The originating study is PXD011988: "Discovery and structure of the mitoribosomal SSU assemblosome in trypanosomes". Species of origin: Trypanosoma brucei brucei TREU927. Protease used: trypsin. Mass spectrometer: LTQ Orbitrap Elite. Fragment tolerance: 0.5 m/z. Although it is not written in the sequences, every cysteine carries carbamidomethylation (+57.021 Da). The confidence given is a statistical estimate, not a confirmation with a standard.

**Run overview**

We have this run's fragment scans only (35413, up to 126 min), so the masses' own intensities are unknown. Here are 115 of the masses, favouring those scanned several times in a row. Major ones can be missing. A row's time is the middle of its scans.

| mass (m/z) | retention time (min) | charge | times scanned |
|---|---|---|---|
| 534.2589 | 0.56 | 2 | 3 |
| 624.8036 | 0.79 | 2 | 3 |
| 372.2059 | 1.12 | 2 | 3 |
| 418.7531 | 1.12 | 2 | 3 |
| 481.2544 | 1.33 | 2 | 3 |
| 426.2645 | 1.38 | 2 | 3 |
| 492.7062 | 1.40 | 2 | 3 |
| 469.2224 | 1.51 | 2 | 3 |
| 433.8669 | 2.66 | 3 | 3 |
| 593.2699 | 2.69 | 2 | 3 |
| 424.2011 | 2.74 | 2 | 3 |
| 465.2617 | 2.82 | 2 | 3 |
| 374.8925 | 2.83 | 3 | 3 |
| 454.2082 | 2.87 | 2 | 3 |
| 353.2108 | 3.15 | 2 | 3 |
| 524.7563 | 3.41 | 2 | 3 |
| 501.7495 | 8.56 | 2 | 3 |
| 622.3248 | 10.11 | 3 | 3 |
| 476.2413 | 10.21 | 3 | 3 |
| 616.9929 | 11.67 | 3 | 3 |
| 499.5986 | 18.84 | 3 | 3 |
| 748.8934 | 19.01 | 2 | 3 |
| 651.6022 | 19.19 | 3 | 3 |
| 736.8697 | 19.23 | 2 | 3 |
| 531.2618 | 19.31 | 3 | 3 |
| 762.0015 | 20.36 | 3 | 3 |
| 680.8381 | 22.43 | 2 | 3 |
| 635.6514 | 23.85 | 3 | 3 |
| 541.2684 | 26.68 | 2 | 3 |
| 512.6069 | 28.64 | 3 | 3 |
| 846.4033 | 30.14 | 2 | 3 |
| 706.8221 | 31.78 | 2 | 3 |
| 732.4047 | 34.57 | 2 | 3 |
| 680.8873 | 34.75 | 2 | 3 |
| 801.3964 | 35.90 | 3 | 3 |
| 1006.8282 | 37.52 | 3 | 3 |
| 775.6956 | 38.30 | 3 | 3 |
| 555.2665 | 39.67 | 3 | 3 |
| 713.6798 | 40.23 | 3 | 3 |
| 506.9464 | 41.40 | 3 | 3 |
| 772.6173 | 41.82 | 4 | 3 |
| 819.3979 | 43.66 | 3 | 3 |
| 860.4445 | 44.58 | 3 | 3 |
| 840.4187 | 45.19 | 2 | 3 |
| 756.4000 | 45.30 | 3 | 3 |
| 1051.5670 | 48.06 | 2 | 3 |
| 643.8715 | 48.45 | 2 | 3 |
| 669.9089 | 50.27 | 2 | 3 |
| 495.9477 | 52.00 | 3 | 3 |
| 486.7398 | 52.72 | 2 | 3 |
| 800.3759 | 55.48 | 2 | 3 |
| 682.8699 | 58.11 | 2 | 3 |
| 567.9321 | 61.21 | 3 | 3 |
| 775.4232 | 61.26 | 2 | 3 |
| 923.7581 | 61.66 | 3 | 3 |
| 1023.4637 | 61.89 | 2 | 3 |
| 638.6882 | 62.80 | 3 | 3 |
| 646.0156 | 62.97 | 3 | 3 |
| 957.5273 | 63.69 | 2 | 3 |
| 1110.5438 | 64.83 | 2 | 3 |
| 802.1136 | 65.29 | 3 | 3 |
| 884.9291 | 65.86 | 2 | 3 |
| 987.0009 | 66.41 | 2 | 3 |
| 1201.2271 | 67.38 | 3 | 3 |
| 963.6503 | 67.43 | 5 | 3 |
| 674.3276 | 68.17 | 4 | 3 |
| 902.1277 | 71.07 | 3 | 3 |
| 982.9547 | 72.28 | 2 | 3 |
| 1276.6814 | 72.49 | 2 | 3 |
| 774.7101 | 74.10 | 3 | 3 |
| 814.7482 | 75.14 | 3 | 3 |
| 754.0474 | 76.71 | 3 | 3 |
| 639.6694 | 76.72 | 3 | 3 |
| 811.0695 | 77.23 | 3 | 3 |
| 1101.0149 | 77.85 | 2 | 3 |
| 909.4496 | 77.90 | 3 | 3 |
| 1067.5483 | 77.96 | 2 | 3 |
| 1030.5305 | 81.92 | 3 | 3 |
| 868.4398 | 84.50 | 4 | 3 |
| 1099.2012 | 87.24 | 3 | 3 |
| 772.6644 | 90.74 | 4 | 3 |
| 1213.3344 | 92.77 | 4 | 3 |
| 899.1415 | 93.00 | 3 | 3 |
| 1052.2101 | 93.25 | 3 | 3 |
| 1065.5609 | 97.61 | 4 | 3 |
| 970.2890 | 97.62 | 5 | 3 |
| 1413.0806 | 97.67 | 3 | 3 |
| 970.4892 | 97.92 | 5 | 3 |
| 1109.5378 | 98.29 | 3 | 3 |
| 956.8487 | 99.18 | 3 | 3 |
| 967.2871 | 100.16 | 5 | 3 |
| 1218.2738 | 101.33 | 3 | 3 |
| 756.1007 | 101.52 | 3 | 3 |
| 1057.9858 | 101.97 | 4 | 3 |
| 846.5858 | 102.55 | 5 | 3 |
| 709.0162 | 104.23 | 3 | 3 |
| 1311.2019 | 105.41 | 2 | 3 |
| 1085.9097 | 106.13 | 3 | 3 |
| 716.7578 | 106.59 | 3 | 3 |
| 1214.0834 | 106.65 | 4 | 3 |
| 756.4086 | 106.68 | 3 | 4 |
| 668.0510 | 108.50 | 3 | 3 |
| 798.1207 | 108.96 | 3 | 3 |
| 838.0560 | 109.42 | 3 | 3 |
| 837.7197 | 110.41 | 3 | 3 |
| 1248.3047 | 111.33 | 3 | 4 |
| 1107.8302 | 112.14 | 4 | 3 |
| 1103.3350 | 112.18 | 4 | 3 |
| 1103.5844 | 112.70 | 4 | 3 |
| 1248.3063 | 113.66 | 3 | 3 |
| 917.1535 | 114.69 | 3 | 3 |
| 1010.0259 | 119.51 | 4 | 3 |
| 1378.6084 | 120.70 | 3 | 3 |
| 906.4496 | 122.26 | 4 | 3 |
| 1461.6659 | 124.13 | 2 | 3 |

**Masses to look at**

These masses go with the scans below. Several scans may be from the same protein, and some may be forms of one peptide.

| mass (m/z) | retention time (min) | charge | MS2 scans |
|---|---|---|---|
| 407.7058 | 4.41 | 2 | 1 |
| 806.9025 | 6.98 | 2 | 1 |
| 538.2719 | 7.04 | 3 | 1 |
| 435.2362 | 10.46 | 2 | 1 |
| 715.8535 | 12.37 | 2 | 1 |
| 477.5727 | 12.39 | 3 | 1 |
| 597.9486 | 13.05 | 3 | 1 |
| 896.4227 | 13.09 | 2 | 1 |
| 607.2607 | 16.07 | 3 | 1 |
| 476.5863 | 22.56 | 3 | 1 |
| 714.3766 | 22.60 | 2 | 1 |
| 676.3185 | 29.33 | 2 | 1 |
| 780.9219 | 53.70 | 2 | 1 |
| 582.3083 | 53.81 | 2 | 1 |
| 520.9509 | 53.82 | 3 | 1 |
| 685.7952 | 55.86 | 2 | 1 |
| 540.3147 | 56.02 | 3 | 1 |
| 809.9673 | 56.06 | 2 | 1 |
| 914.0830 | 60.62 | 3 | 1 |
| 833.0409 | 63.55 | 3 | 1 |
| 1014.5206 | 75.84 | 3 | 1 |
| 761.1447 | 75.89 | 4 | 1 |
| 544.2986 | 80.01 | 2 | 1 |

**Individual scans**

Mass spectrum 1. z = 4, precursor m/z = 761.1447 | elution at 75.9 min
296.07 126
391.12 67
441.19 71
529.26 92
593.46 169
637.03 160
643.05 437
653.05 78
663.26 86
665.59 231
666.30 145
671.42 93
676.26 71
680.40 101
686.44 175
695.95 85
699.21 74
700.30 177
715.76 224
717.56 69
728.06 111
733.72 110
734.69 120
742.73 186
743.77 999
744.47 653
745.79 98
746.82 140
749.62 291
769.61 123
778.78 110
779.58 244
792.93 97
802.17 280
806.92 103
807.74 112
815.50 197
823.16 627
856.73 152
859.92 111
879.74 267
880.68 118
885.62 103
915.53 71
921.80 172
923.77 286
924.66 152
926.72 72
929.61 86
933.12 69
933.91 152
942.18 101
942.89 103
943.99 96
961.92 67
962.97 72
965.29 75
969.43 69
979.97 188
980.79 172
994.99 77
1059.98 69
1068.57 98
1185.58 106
Interpretation: APGNTALTSMLQVLSAGVGNVHYQQTVER (confidence 0.90)
Annotation: 441.19 -> b5 | 643.05 -> b13^2 | 700.30 -> y19^3 | 743.77 -> y20^3 or y13^2 | 769.61 -> b16-H2O^2 | 779.58 -> y14^2 | 806.92 -> b17^2 | 823.16 -> y15^2 | 856.73 -> b18^2 | 879.74 -> y16^2 | 933.12 -> b20-H2O^2 | 942.18 -> b20^2 | 1059.98 -> b22^2 | 1185.58 -> b12

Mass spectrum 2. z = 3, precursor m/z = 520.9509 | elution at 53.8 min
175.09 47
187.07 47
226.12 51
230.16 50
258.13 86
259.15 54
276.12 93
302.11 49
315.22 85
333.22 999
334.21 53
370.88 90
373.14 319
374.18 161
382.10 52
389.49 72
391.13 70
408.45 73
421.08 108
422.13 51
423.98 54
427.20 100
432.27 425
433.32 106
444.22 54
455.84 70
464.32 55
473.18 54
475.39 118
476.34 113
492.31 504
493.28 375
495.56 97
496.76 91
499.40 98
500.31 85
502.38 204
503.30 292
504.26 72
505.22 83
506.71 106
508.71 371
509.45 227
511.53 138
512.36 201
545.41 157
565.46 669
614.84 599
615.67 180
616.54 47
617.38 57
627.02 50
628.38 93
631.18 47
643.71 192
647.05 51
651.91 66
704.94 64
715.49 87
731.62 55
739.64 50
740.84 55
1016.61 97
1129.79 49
Interpretation: LTSWQVTEAIVGTR (confidence 0.99)
Annotation: 175.09 -> y1 | 187.07 -> a2 | 258.13 -> y2-H2O | 276.12 -> y2 | 302.11 -> b3 | 315.22 -> y3-H2O | 333.22 -> y3 | 373.14 -> y7^2 | 423.98 -> y8^2 | 432.27 -> y4 | 433.32 -> y4 13C | 508.71 -> b9^2 | 545.41 -> y5 | 565.46 -> b10^2 | 614.84 -> b11^2 | 643.71 -> b12^2 | 715.49 -> b6 | 1016.61 -> b9 | 1129.79 -> b10

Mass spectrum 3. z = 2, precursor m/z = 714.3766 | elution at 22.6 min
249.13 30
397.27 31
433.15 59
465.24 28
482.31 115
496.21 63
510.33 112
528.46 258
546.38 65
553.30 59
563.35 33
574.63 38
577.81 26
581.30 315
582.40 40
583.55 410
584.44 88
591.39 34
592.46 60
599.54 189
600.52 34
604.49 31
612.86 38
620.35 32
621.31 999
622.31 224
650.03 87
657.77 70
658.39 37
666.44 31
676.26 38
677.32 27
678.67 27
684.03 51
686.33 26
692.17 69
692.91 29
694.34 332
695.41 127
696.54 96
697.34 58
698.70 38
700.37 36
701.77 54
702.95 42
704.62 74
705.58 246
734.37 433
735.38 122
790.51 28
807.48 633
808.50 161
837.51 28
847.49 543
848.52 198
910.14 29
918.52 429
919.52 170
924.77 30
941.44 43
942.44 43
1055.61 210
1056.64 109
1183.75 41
Interpretation: IMQHALIPYGER (confidence 0.99)
Annotation: 482.31 -> a4 | 510.33 -> b4 | 528.46 -> y9^2 | 553.30 -> a5 | 563.35 -> b5-H2O | 581.30 -> b5 | 582.40 -> b5 13C | 583.55 -> y10-H2O^2 | 592.46 -> y10^2 | 621.31 -> y5 | 622.31 -> y5 13C | 666.44 -> a6 | 694.34 -> b6 | 695.41 -> b6 13C | 705.58 -> precursor-H2O^2 | 734.37 -> y6 | 735.38 -> y6 13C | 790.51 -> b7-NH3 | 807.48 -> b7 | 808.50 -> b7 13C | 847.49 -> y7 | 848.52 -> y7 13C | 918.52 -> y8 | 919.52 -> y8 13C | 1055.61 -> y9 | 1056.64 -> y9 13C | 1183.75 -> y10

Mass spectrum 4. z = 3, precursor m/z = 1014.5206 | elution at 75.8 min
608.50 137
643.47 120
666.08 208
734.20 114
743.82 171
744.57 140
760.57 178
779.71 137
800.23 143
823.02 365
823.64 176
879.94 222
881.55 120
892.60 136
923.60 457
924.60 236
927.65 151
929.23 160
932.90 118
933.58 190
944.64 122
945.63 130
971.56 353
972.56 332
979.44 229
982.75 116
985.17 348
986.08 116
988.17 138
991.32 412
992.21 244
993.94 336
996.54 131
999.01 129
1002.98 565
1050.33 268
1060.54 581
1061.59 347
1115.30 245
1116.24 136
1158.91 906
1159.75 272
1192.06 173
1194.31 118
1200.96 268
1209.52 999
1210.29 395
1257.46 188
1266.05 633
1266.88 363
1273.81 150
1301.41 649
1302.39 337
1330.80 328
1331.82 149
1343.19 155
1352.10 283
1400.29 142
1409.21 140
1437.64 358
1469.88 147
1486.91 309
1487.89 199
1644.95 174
The same neutral mass as scan 1, at another charge and at about the same time. Recurring here: that scan's y14^2, y15^2 and y16^2.
Interpretation: APGNTALTSMLQVLSAGVGNVHYQQTVER (confidence 0.99)
Annotation: 608.50 -> b7-NH3 | 666.08 -> y11^2 | 734.20 -> b15-H2O^2 | 760.57 -> y6 | 779.71 -> y14^2 | 823.02 -> y15^2 | 879.94 -> y16^2 | 923.60 -> y7 | 924.60 -> y7 13C | 929.23 -> y17^2 | 944.64 -> b10 | 982.75 -> b21-H2O^2 | 991.32 -> y28^3 or b21^2 | 1060.54 -> y8 | 1061.59 -> y8 13C | 1115.30 -> y20^2 | 1158.91 -> y21^2 | 1159.75 -> y9 | 1209.52 -> y22^2 | 1266.05 -> y23^2 | 1273.81 -> y10 | 1301.41 -> y24^2 | 1330.80 -> y11 | 1331.82 -> y11 13C | 1352.10 -> y25^2 | 1409.21 -> y26^2 | 1437.64 -> y27^2 | 1469.88 -> y13-NH3 | 1486.91 -> y13 | 1487.89 -> y13 13C | 1644.95 -> y15

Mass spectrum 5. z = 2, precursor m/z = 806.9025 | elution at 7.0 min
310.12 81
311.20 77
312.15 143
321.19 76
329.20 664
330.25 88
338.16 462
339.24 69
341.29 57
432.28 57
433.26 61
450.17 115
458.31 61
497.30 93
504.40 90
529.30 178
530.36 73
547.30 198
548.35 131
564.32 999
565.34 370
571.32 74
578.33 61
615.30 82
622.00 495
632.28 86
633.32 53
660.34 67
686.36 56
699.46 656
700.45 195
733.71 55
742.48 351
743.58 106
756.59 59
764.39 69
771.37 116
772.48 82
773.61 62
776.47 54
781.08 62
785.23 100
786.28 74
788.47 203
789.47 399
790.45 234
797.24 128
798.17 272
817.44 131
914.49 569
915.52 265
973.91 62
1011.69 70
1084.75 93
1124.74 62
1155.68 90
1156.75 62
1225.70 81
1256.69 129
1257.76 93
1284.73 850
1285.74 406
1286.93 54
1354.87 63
Interpretation: LQETGGGRDAVAEPGR (confidence 0.99)
Annotation: 312.15 -> y3-NH3 | 329.20 -> y3 | 458.31 -> y4 | 529.30 -> y5 or b5 | 571.32 -> y12^2 | 578.33 -> b12^2 | 615.30 -> a7 | 622.00 -> y13^2 | 686.36 -> y14^2 | 699.46 -> y7 | 700.45 -> y7 13C | 798.17 -> precursor-H2O^2 | 914.49 -> b9 | 915.52 -> b9 13C | 1084.75 -> y11 or b11 | 1124.74 -> y12-NH3 | 1155.68 -> b12 | 1156.75 -> b12 13C | 1225.70 -> y13-NH3 | 1256.69 -> a13 | 1284.73 -> b13 | 1285.74 -> b13 13C

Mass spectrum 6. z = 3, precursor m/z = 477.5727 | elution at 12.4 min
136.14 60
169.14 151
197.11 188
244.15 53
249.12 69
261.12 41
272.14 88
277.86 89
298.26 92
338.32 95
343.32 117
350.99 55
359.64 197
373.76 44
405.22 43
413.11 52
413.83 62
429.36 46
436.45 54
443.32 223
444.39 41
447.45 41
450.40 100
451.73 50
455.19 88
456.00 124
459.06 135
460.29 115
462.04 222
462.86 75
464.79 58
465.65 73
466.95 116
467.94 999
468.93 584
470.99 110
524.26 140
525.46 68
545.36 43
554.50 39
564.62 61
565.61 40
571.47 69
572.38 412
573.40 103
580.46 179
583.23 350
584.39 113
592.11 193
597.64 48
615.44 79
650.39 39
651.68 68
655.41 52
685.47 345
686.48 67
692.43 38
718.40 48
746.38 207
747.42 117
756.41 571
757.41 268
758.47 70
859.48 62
Interpretation: [Gln->pyro-Glu]-QHGNYYLEAKPK (confidence 0.95)
Annotation: 136.14 -> immonium Y | 244.15 -> y2 | 249.12 -> b2 | 343.32 -> y6^2 | 373.76 -> b6^2 | 443.32 -> y4 | 444.39 -> y4 13C | 572.38 -> y5 | 573.40 -> y5 13C | 583.23 -> b5 | 584.39 -> b5 13C | 592.11 -> y10^2 | 685.47 -> y6 | 686.48 -> y6 13C | 746.38 -> b6 | 747.42 -> b6 13C | 859.48 -> b7

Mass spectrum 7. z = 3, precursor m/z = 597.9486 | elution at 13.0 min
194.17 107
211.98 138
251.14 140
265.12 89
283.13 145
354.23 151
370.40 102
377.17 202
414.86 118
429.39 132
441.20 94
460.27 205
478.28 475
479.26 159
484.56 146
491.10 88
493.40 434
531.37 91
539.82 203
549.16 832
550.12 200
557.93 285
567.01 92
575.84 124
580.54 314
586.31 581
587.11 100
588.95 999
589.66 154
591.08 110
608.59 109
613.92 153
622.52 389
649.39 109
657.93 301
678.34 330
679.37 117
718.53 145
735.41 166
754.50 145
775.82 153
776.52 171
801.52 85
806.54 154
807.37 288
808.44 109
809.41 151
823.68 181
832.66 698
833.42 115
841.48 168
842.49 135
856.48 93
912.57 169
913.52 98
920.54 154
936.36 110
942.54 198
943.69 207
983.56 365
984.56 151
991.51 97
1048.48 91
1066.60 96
Interpretation: KLDRDEVEEEATSDR (confidence 0.99)
Annotation: 377.17 -> y3 | 478.28 -> y4 | 479.26 -> y4 13C | 493.40 -> b8^2 | 549.16 -> y5 | 550.12 -> y5 13C | 557.93 -> b9^2 | 622.52 -> b10^2 | 657.93 -> b11^2 | 678.34 -> y6 | 679.37 -> y6 13C | 718.53 -> y12^2 | 775.82 -> y13^2 | 807.37 -> y7 | 808.44 -> y7 13C | 809.41 -> b14^2 | 832.66 -> y14^2 | 856.48 -> b7 | 936.36 -> y8

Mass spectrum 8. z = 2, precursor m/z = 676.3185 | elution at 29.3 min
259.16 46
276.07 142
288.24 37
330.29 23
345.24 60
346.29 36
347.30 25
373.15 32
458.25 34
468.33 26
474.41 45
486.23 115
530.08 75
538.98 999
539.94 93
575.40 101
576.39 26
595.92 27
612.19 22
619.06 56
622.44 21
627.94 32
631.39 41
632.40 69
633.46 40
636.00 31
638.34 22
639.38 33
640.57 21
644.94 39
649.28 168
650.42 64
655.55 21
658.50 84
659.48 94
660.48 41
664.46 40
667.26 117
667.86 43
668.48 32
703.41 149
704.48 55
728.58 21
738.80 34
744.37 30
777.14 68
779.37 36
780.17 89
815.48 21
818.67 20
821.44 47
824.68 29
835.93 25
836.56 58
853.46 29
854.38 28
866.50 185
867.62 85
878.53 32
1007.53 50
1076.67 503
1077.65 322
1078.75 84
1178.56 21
Interpretation: DCPLYQTEGLR (confidence 0.99)
Annotation: 276.07 -> b2 | 288.24 -> y2 | 373.15 -> b3 | 458.25 -> a4 | 468.33 -> b4-H2O | 474.41 -> y4 | 486.23 -> b4 | 538.98 -> y9^2 | 575.40 -> y5 | 576.39 -> y5 13C | 649.28 -> b5 | 650.42 -> b5 13C | 667.26 -> precursor-H2O^2 | 703.41 -> y6 | 704.48 -> y6 13C | 866.50 -> y7 | 867.62 -> y7 13C | 878.53 -> b7 | 1007.53 -> b8 | 1076.67 -> y9 | 1077.65 -> y9 13C

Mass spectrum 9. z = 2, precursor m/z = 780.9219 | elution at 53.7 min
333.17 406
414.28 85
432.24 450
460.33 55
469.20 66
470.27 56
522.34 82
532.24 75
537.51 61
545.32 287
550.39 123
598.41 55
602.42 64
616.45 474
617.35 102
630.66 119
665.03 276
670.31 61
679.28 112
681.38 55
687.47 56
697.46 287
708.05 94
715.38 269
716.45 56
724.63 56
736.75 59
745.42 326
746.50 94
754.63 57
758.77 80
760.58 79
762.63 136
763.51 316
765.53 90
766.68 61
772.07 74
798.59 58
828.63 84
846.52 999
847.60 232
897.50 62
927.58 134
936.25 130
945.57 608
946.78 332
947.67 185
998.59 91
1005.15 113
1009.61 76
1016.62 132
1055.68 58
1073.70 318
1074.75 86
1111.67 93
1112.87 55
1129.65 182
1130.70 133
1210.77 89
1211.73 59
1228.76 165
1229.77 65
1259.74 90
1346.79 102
The same neutral mass as scan 2, in a different charge state and at about the same time. The peaks in common include scan 2's b6, b9, b10, y3, y4 and y5.
Interpretation: LTSWQVTEAIVGTR (confidence 0.99)
Annotation: 333.17 -> y3 | 414.28 -> y4-H2O | 432.24 -> y4 | 460.33 -> a4 | 537.51 -> y10^2 | 545.32 -> y5 | 616.45 -> y6 or b5 | 630.66 -> y11^2 | 665.03 -> y12-H2O^2 | 687.47 -> a6 | 697.46 -> b6-H2O | 715.38 -> b6 | 716.45 -> b6 13C | 724.63 -> y13^2 | 745.42 -> y7 | 746.50 -> y7 13C | 772.07 -> precursor-H2O^2 | 798.59 -> b7-H2O | 846.52 -> y8 | 847.60 -> y8 13C | 927.58 -> b8-H2O or y9-H2O | 945.57 -> y9 | 998.59 -> b9-H2O | 1016.62 -> b9 | 1055.68 -> y10-H2O | 1073.70 -> y10 | 1074.75 -> y10 13C | 1111.67 -> b10-H2O | 1112.87 -> b10-H2O 13C | 1129.65 -> b10 | 1130.70 -> b10 13C | 1210.77 -> b11-H2O | 1228.76 -> b11 | 1229.77 -> b11 13C | 1259.74 -> y11 | 1346.79 -> y12

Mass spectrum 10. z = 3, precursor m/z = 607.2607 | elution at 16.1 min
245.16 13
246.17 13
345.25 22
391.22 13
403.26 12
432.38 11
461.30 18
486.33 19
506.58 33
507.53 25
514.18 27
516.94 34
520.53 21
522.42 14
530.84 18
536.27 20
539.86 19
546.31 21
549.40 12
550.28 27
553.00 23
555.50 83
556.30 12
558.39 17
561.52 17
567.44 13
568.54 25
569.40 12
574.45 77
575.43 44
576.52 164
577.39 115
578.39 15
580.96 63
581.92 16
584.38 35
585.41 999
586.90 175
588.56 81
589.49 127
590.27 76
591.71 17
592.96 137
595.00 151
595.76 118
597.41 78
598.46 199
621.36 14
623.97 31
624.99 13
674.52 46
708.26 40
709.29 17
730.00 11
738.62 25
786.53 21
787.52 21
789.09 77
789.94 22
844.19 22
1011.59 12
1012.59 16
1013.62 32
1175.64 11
Interpretation: unassigned

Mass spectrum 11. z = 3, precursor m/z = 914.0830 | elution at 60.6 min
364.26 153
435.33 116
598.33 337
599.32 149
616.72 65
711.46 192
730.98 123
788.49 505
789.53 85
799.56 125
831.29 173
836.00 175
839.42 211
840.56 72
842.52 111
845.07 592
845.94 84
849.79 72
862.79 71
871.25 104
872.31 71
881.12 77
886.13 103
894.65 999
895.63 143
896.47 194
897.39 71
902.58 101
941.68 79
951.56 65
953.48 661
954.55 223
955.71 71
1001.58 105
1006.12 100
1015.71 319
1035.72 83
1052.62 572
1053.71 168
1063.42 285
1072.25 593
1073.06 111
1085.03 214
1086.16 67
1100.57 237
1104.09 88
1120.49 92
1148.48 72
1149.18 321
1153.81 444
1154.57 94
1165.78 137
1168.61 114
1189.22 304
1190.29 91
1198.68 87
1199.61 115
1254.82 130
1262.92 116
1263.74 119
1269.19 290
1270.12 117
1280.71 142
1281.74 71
Interpretation: DKYHNDDIVCAEDIVNQIYACGK (confidence 0.99)
Annotation: 364.26 -> y3 | 435.33 -> y4 | 598.33 -> y5 | 599.32 -> y5 13C | 711.46 -> y6 | 730.98 -> b12^2 | 788.49 -> b13^2 | 836.00 -> b14-H2O^2 | 839.42 -> y7 | 840.56 -> y7 13C | 845.07 -> b14^2 | 894.65 -> b15^2 | 951.56 -> b16^2 | 953.48 -> y8 | 954.55 -> y8 13C | 1001.58 -> b8 | 1015.71 -> b17^2 | 1052.62 -> y9 | 1053.71 -> y9 13C | 1072.25 -> b18^2 | 1100.57 -> b9 | 1153.81 -> b19^2 | 1165.78 -> y10 | 1189.22 -> b20^2 | 1269.19 -> b21^2 | 1280.71 -> y11 | 1281.74 -> y11 13C

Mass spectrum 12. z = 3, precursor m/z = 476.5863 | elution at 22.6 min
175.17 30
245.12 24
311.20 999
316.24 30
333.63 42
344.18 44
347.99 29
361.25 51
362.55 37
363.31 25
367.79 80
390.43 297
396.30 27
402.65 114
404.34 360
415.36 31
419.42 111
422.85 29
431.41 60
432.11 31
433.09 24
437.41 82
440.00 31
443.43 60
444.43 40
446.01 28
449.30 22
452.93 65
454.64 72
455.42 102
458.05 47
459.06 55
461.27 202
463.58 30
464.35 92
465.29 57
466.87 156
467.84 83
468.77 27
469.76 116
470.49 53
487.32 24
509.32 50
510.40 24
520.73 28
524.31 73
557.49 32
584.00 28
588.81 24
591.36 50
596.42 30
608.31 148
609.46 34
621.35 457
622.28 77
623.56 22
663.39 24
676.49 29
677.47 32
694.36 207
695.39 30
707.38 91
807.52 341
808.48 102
Same neutral mass as scan 3, in a different charge state and at about the same time. Shared peaks include that scan's b6, b7 and y5.
Interpretation: IMQHALIPYGER (confidence 0.99)
Annotation: 175.17 -> y1 | 245.12 -> b2 | 311.20 -> y5^2 | 361.25 -> y3 | 367.79 -> y6^2 | 404.34 -> b7^2 | 524.31 -> y4 | 621.35 -> y5 | 622.28 -> y5 13C | 694.36 -> b6 | 695.39 -> b6 13C | 807.52 -> b7 | 808.48 -> b7 13C

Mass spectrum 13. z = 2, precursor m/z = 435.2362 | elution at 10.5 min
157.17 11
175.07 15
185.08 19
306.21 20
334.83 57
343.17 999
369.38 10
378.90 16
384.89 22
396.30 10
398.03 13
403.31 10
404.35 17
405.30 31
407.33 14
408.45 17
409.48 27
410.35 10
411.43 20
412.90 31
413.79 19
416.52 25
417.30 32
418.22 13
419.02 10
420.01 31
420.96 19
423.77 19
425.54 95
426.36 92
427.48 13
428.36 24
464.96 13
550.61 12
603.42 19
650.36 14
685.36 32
Interpretation: LAPPAGGMR (confidence 0.55)
Annotation: 306.21 -> y2 | 343.17 -> y7^2 | 420.01 -> y4 | 685.36 -> y7

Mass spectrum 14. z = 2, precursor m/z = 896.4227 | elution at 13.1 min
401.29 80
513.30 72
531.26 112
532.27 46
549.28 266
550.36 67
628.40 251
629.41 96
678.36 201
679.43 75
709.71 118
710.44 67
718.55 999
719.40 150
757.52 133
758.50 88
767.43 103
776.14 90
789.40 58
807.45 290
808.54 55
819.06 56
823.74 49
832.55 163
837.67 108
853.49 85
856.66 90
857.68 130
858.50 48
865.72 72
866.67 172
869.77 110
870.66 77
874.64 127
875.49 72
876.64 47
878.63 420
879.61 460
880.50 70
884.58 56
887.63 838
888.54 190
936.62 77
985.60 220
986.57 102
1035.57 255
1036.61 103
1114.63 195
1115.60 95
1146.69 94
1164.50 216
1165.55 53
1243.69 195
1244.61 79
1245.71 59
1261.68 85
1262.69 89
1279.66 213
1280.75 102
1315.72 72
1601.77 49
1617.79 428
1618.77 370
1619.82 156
Same neutral mass as scan 7, at another charge and at about the same time. Recurring here: that scan's b7, y5, y6, y7, y8, y12^2, y13^2 and y14^2.
Interpretation: KLDRDEVEEEATSDR (confidence 0.99)
Annotation: 513.30 -> b4 | 531.26 -> y5-H2O | 549.28 -> y5 | 550.36 -> y5 13C | 628.40 -> b5 | 629.41 -> b5 13C | 678.36 -> y6 | 679.43 -> y6 13C | 718.55 -> y12^2 | 757.52 -> b6 | 776.14 -> y13^2 | 789.40 -> y7-H2O | 807.45 -> y7 | 808.54 -> y7 13C | 832.55 -> y14^2 | 856.66 -> b7 | 887.63 -> precursor-H2O^2 | 936.62 -> y8 | 985.60 -> b8 | 986.57 -> b8 13C | 1035.57 -> y9 | 1036.61 -> y9 13C | 1114.63 -> b9 | 1115.60 -> b9 13C | 1164.50 -> y10 | 1165.55 -> y10 13C | 1243.69 -> b10 | 1244.61 -> b10 13C | 1261.68 -> y11-H2O | 1262.69 -> y11-NH3 | 1279.66 -> y11 | 1280.75 -> y11 13C | 1617.79 -> b14 | 1618.77 -> b14 13C

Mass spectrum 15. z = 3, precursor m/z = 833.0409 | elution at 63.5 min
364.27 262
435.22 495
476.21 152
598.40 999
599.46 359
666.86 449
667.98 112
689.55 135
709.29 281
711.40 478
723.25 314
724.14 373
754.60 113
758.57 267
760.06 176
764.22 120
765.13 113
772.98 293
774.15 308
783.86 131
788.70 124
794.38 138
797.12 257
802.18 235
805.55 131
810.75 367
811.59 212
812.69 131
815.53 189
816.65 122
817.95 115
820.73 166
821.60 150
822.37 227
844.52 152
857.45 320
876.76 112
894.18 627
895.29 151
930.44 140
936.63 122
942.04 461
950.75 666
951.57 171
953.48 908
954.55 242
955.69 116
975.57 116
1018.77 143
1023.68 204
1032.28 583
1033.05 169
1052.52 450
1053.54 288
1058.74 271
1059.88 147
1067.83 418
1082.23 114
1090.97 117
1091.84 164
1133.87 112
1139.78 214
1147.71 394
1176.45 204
Relative to scan 11, the neutral mass is about 243.13 Da lighter. Recurring here: that scan's y3, y4, y5, y6, y8 and y9. Moved by the same mass, divided by the ion's charge: that scan's b9 to 857.45 (b7 here), b13^2 to 666.86 (b11^2 here), b14^2 to 723.25 (b12^2 here), b15^2 to 772.98 (b13^2 here), b17^2 to 894.18 (b15^2 here).
Interpretation: YHNDDIVCAEDIVNQIYACGK (confidence 0.99)
Annotation: 364.27 -> y3 | 435.22 -> y4 | 598.40 -> y5 | 599.46 -> y5 13C | 666.86 -> b11^2 | 711.40 -> y6 | 723.25 -> b12^2 | 772.98 -> b13^2 | 857.45 -> b7 | 894.18 -> b15^2 | 950.75 -> b16^2 | 953.48 -> y8 | 954.55 -> y8 13C | 1032.28 -> b17^2 | 1052.52 -> y9 | 1053.54 -> y9 13C | 1067.83 -> b18^2 | 1147.71 -> b19^2

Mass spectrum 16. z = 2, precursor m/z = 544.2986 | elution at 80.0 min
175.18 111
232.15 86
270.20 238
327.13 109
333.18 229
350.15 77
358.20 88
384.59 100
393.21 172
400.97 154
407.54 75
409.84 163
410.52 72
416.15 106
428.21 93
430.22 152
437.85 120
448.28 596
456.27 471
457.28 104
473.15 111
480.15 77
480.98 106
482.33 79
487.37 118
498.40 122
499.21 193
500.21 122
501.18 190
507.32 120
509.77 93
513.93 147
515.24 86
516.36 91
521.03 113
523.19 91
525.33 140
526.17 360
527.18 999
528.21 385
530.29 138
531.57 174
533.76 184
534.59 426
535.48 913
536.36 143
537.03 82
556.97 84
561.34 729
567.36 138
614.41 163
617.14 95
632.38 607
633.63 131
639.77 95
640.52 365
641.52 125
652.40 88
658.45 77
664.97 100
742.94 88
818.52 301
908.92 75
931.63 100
Interpretation: unassigned

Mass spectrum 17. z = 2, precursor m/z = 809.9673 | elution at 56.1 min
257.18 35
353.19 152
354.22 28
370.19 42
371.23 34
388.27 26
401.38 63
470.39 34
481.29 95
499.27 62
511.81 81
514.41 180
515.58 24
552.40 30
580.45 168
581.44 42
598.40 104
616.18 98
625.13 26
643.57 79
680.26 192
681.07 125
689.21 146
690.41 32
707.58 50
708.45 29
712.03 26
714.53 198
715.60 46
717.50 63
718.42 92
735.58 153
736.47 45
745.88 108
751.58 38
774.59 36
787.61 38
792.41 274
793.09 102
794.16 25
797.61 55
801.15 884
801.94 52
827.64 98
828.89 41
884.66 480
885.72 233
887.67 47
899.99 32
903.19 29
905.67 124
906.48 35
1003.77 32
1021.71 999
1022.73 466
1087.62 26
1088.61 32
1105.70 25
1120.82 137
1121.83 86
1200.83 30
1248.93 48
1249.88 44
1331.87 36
Interpretation: ELQQVHGLAELLLR (confidence 0.99)
Annotation: 353.19 -> b3-H2O | 401.38 -> y3 | 481.29 -> b4-H2O | 499.27 -> b4 | 511.81 -> y9^2 | 514.41 -> y4 | 515.58 -> y4 13C | 580.45 -> b5-H2O | 598.40 -> b5 | 616.18 -> y11-H2O^2 | 625.13 -> y11^2 | 643.57 -> y5 | 689.21 -> y12^2 | 707.58 -> a6 | 714.53 -> y6 | 715.60 -> y6 13C | 717.50 -> b6-H2O | 718.42 -> b6-NH3 | 735.58 -> b6 | 736.47 -> b6 13C | 745.88 -> y13^2 | 774.59 -> b7-H2O | 792.41 -> b7 | 801.15 -> precursor-H2O^2 | 827.64 -> y7 | 884.66 -> y8 | 885.72 -> y8 13C | 887.67 -> b8-H2O | 905.67 -> b8 | 906.48 -> b8 13C | 1003.77 -> y9-H2O | 1021.71 -> y9 | 1022.73 -> y9 13C | 1087.62 -> b10-H2O | 1088.61 -> b10-NH3 | 1105.70 -> b10 | 1120.82 -> y10 | 1121.83 -> y10 13C | 1200.83 -> b11-H2O | 1248.93 -> y11 | 1249.88 -> y11 13C | 1331.87 -> b12

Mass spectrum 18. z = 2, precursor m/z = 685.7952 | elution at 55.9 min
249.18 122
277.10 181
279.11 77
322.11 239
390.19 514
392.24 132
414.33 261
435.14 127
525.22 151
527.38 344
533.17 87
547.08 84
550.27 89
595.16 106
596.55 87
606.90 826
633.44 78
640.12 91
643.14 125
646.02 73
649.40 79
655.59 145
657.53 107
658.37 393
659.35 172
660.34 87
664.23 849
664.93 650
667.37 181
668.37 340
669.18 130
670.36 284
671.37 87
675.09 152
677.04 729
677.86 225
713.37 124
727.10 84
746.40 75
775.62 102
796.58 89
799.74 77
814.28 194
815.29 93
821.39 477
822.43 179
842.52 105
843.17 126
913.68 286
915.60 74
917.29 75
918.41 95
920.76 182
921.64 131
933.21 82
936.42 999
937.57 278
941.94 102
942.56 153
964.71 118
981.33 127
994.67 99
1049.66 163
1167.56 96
Interpretation: unidentified

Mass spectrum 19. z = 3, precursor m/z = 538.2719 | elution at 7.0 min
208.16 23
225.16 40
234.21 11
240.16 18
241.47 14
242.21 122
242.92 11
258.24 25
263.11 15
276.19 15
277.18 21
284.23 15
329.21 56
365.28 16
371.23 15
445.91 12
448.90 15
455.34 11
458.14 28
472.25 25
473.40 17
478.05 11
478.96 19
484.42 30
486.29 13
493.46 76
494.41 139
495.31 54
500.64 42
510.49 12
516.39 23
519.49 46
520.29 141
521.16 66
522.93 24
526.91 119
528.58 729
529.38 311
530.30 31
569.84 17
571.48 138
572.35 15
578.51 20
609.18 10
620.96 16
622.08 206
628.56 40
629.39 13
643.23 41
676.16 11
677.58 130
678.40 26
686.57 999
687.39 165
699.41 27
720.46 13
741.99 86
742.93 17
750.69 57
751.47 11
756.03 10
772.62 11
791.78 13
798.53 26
The same neutral mass as scan 5, in a different charge state and at about the same time. Recurring here: that scan's b12^2, y3, y7, y12^2, y13^2 and y14^2.
Interpretation: LQETGGGRDAVAEPGR (confidence 0.99)
Annotation: 225.16 -> b2-NH3 | 242.21 -> b2 | 329.21 -> y3 | 472.25 -> b4 | 493.46 -> b10^2 | 571.48 -> y12^2 | 578.51 -> b12^2 | 622.08 -> y13^2 | 628.56 -> y6 | 629.39 -> y6 13C | 677.58 -> y14-H2O^2 | 686.57 -> y14^2 | 699.41 -> y7 | 750.69 -> y15^2

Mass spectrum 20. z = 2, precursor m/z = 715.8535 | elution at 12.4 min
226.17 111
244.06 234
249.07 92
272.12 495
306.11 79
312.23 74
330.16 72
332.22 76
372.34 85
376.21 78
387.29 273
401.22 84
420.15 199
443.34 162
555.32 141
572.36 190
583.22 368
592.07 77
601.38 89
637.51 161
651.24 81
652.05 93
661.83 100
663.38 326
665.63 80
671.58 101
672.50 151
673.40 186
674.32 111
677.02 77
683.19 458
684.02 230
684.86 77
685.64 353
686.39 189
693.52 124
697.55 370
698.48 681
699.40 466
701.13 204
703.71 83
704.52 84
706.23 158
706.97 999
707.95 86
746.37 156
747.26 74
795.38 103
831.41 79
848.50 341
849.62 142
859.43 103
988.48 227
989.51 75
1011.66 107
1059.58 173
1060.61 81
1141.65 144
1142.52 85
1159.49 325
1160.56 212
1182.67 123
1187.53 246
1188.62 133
The same neutral mass as scan 6, at another charge and at about the same time. The peaks in common include scan 6's b5, b6, b7, y2, y4, y5, y6 and y10^2.
Interpretation: [Gln->pyro-Glu]-QHGNYYLEAKPK (confidence 0.99)
Annotation: 226.17 -> y2-H2O | 244.06 -> y2 | 249.07 -> b2 | 306.11 -> b3 | 372.34 -> y3 | 420.15 -> b4 | 443.34 -> y4 | 555.32 -> y5-NH3 or a5 | 572.36 -> y5 | 583.22 -> b5 | 592.07 -> y10^2 | 685.64 -> y6 | 706.97 -> precursor-H2O^2 | 746.37 -> b6 | 747.26 -> b6 13C | 848.50 -> y7 | 849.62 -> y7 13C | 859.43 -> b7 | 988.48 -> b8 | 989.51 -> b8 13C | 1011.66 -> y8 | 1059.58 -> b9 | 1060.61 -> b9 13C | 1182.67 -> y10 | 1187.53 -> b10 | 1188.62 -> b10 13C

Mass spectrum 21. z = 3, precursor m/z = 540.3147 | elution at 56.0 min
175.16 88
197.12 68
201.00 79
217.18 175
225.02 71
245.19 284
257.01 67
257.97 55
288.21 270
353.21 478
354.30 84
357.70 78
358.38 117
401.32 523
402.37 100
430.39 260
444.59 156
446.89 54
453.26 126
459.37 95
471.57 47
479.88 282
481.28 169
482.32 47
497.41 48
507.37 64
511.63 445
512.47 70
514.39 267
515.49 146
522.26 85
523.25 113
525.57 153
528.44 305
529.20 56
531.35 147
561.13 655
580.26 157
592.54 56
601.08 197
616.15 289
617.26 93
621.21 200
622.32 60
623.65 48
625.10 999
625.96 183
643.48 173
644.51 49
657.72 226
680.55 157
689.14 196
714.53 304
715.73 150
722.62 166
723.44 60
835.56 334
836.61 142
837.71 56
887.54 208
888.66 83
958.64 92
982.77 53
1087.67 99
Same neutral mass as scan 17, at another charge and at about the same time. Recurring here: that scan's y3, y4, y5, y6, y9^2, y11^2 and y12^2.
Interpretation: ELQQVHGLAELLLR (confidence 0.99)
Annotation: 175.16 -> y1 | 288.21 -> y2 | 353.21 -> b3-H2O | 354.30 -> b3-H2O 13C | 357.70 -> y6^2 | 401.32 -> y3 | 402.37 -> y3 13C | 453.26 -> b8^2 | 479.88 -> b9-H2O^2 | 481.28 -> b4-H2O | 511.63 -> y9^2 | 514.39 -> y4 | 561.13 -> y10^2 | 580.26 -> b5-H2O | 601.08 -> b11-H2O^2 | 625.10 -> y11^2 | 643.48 -> y5 | 644.51 -> y5 13C | 689.14 -> y12^2 | 714.53 -> y6 | 715.73 -> y6 13C | 887.54 -> b8-H2O | 888.66 -> b8-H2O 13C

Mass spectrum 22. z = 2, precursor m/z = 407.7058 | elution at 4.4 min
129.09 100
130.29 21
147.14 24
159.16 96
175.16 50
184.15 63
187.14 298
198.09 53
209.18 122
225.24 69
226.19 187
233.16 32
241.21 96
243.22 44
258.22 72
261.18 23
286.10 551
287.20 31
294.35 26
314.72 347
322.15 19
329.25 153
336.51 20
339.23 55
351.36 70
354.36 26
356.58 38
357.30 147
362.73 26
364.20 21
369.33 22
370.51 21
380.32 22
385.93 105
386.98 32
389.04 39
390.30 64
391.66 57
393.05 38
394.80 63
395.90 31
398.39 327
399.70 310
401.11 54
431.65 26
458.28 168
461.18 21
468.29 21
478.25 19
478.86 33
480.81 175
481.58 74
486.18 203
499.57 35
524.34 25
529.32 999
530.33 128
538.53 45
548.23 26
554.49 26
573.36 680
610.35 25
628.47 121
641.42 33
Against scan 5, the neutral mass is about 798.39 Da lighter. The peaks in common include scan 5's y3 and y4. Shifted by that mass: scan 5's b12 to 357.30 (b4 here), b13 to 486.18 (b5 here).
Interpretation: DAVAEPGR (confidence 0.99)
Annotation: 159.16 -> a2 | 175.16 -> y1 | 187.14 -> b2 | 258.22 -> a3 | 286.10 -> b3 | 314.72 -> y6^2 | 329.25 -> y3 | 339.23 -> b4-H2O | 357.30 -> b4 | 398.39 -> precursor-H2O^2 | 458.28 -> y4 | 468.29 -> b5-H2O | 486.18 -> b5 | 529.32 -> y5 | 530.33 -> y5 13C | 610.35 -> y6-H2O | 628.47 -> y6

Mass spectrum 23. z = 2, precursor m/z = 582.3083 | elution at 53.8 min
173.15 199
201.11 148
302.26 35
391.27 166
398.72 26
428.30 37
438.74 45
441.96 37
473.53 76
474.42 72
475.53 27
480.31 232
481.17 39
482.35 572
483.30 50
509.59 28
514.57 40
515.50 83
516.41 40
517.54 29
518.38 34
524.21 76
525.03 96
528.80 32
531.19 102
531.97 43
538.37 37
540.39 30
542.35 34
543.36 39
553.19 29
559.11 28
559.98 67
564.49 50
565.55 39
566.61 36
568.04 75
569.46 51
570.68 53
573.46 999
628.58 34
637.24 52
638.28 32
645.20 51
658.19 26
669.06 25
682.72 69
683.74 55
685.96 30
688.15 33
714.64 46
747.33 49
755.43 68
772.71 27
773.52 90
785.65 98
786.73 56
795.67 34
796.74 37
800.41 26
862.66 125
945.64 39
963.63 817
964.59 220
Interpretation: TVTN[Deamidated]GLWPFK (confidence 0.99)
Annotation: 173.15 -> a2 | 201.11 -> b2 | 302.26 -> b3 | 391.27 -> y3 | 482.35 -> y8^2 | 569.46 -> b6-H2O | 573.46 -> precursor-H2O^2 | 755.43 -> b7-H2O | 773.52 -> b7 | 862.66 -> y7 | 945.64 -> y8-H2O | 963.63 -> y8 | 964.59 -> y8 13C

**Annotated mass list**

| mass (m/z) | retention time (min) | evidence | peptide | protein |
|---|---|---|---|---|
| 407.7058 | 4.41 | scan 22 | DAVAEPGR | Fungal lipase-type domain-containing protein (Q38D50) |
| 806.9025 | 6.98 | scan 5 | LQETGGGRDAVAEPGR | Fungal lipase-type domain-containing protein (Q38D50) |
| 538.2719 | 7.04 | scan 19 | LQETGGGRDAVAEPGR | Fungal lipase-type domain-containing protein (Q38D50) |
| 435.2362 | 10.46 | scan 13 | LAPPAGGMR (uncertain) | Tb07.43M14.130, if the peptide is right |
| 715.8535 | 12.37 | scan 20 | [Gln->pyro-Glu]-QHGNYYLEAKPK | Tb07.43M14.130 |
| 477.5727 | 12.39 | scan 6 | [Gln->pyro-Glu]-QHGNYYLEAKPK | Tb07.43M14.130 |
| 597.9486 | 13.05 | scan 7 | KLDRDEVEEEATSDR | Fungal lipase-type domain-containing protein (Q38D50) |
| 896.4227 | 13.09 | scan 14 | KLDRDEVEEEATSDR | Fungal lipase-type domain-containing protein (Q38D50) |
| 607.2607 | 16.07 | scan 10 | unassigned | - |
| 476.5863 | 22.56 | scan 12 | IMQHALIPYGER | Fungal lipase-type domain-containing protein (Q38D50) |
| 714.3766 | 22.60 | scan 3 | IMQHALIPYGER | Fungal lipase-type domain-containing protein (Q38D50) |
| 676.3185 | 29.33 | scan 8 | DCPLYQTEGLR | Fungal lipase-type domain-containing protein (Q38D50) |
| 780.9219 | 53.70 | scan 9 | LTSWQVTEAIVGTR | Fungal lipase-type domain-containing protein (Q38D50) |
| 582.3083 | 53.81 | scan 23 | TVTN[Deamidated]GLWPFK | Tb07.43M14.130 |
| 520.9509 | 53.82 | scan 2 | LTSWQVTEAIVGTR | Fungal lipase-type domain-containing protein (Q38D50) |
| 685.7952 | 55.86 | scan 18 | unassigned | - |
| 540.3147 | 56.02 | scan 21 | ELQQVHGLAELLLR | Fungal lipase-type domain-containing protein (Q38D50) |
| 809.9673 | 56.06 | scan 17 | ELQQVHGLAELLLR | Fungal lipase-type domain-containing protein (Q38D50) |
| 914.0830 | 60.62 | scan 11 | DKYHNDDIVCAEDIVNQIYACGK | Tb07.43M14.130 |
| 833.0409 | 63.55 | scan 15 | YHNDDIVCAEDIVNQIYACGK | Tb07.43M14.130 |
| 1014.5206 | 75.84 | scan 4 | APGNTALTSMLQVLSAGVGNVHYQQTVER | Fungal lipase-type domain-containing protein (Q38D50) |
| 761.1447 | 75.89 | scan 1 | APGNTALTSMLQVLSAGVGNVHYQQTVER | Fungal lipase-type domain-containing protein (Q38D50) |
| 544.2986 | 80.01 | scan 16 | unassigned | - |

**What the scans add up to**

- Scans 1, 2, 3, 4, 5, 7, 8, 9, 12, 14, 17, 19, 21 and 22: 8 peptides of Fungal lipase-type domain-containing protein (Tb09.211.4580, Q38D50). These scans cover residues 28-38, 91-133, 145-159, 163-174 and 181-210 of its 524 residues.
- Scans 6, 11, 15, 20 and 23: 4 peptides of 60S ribosomal protein L7, putative (Tb07.43M14.130, Q57V35). These scans cover residues 86-97, 186-208 and 212-221 of its 257 residues. Scan 13 may belong here too.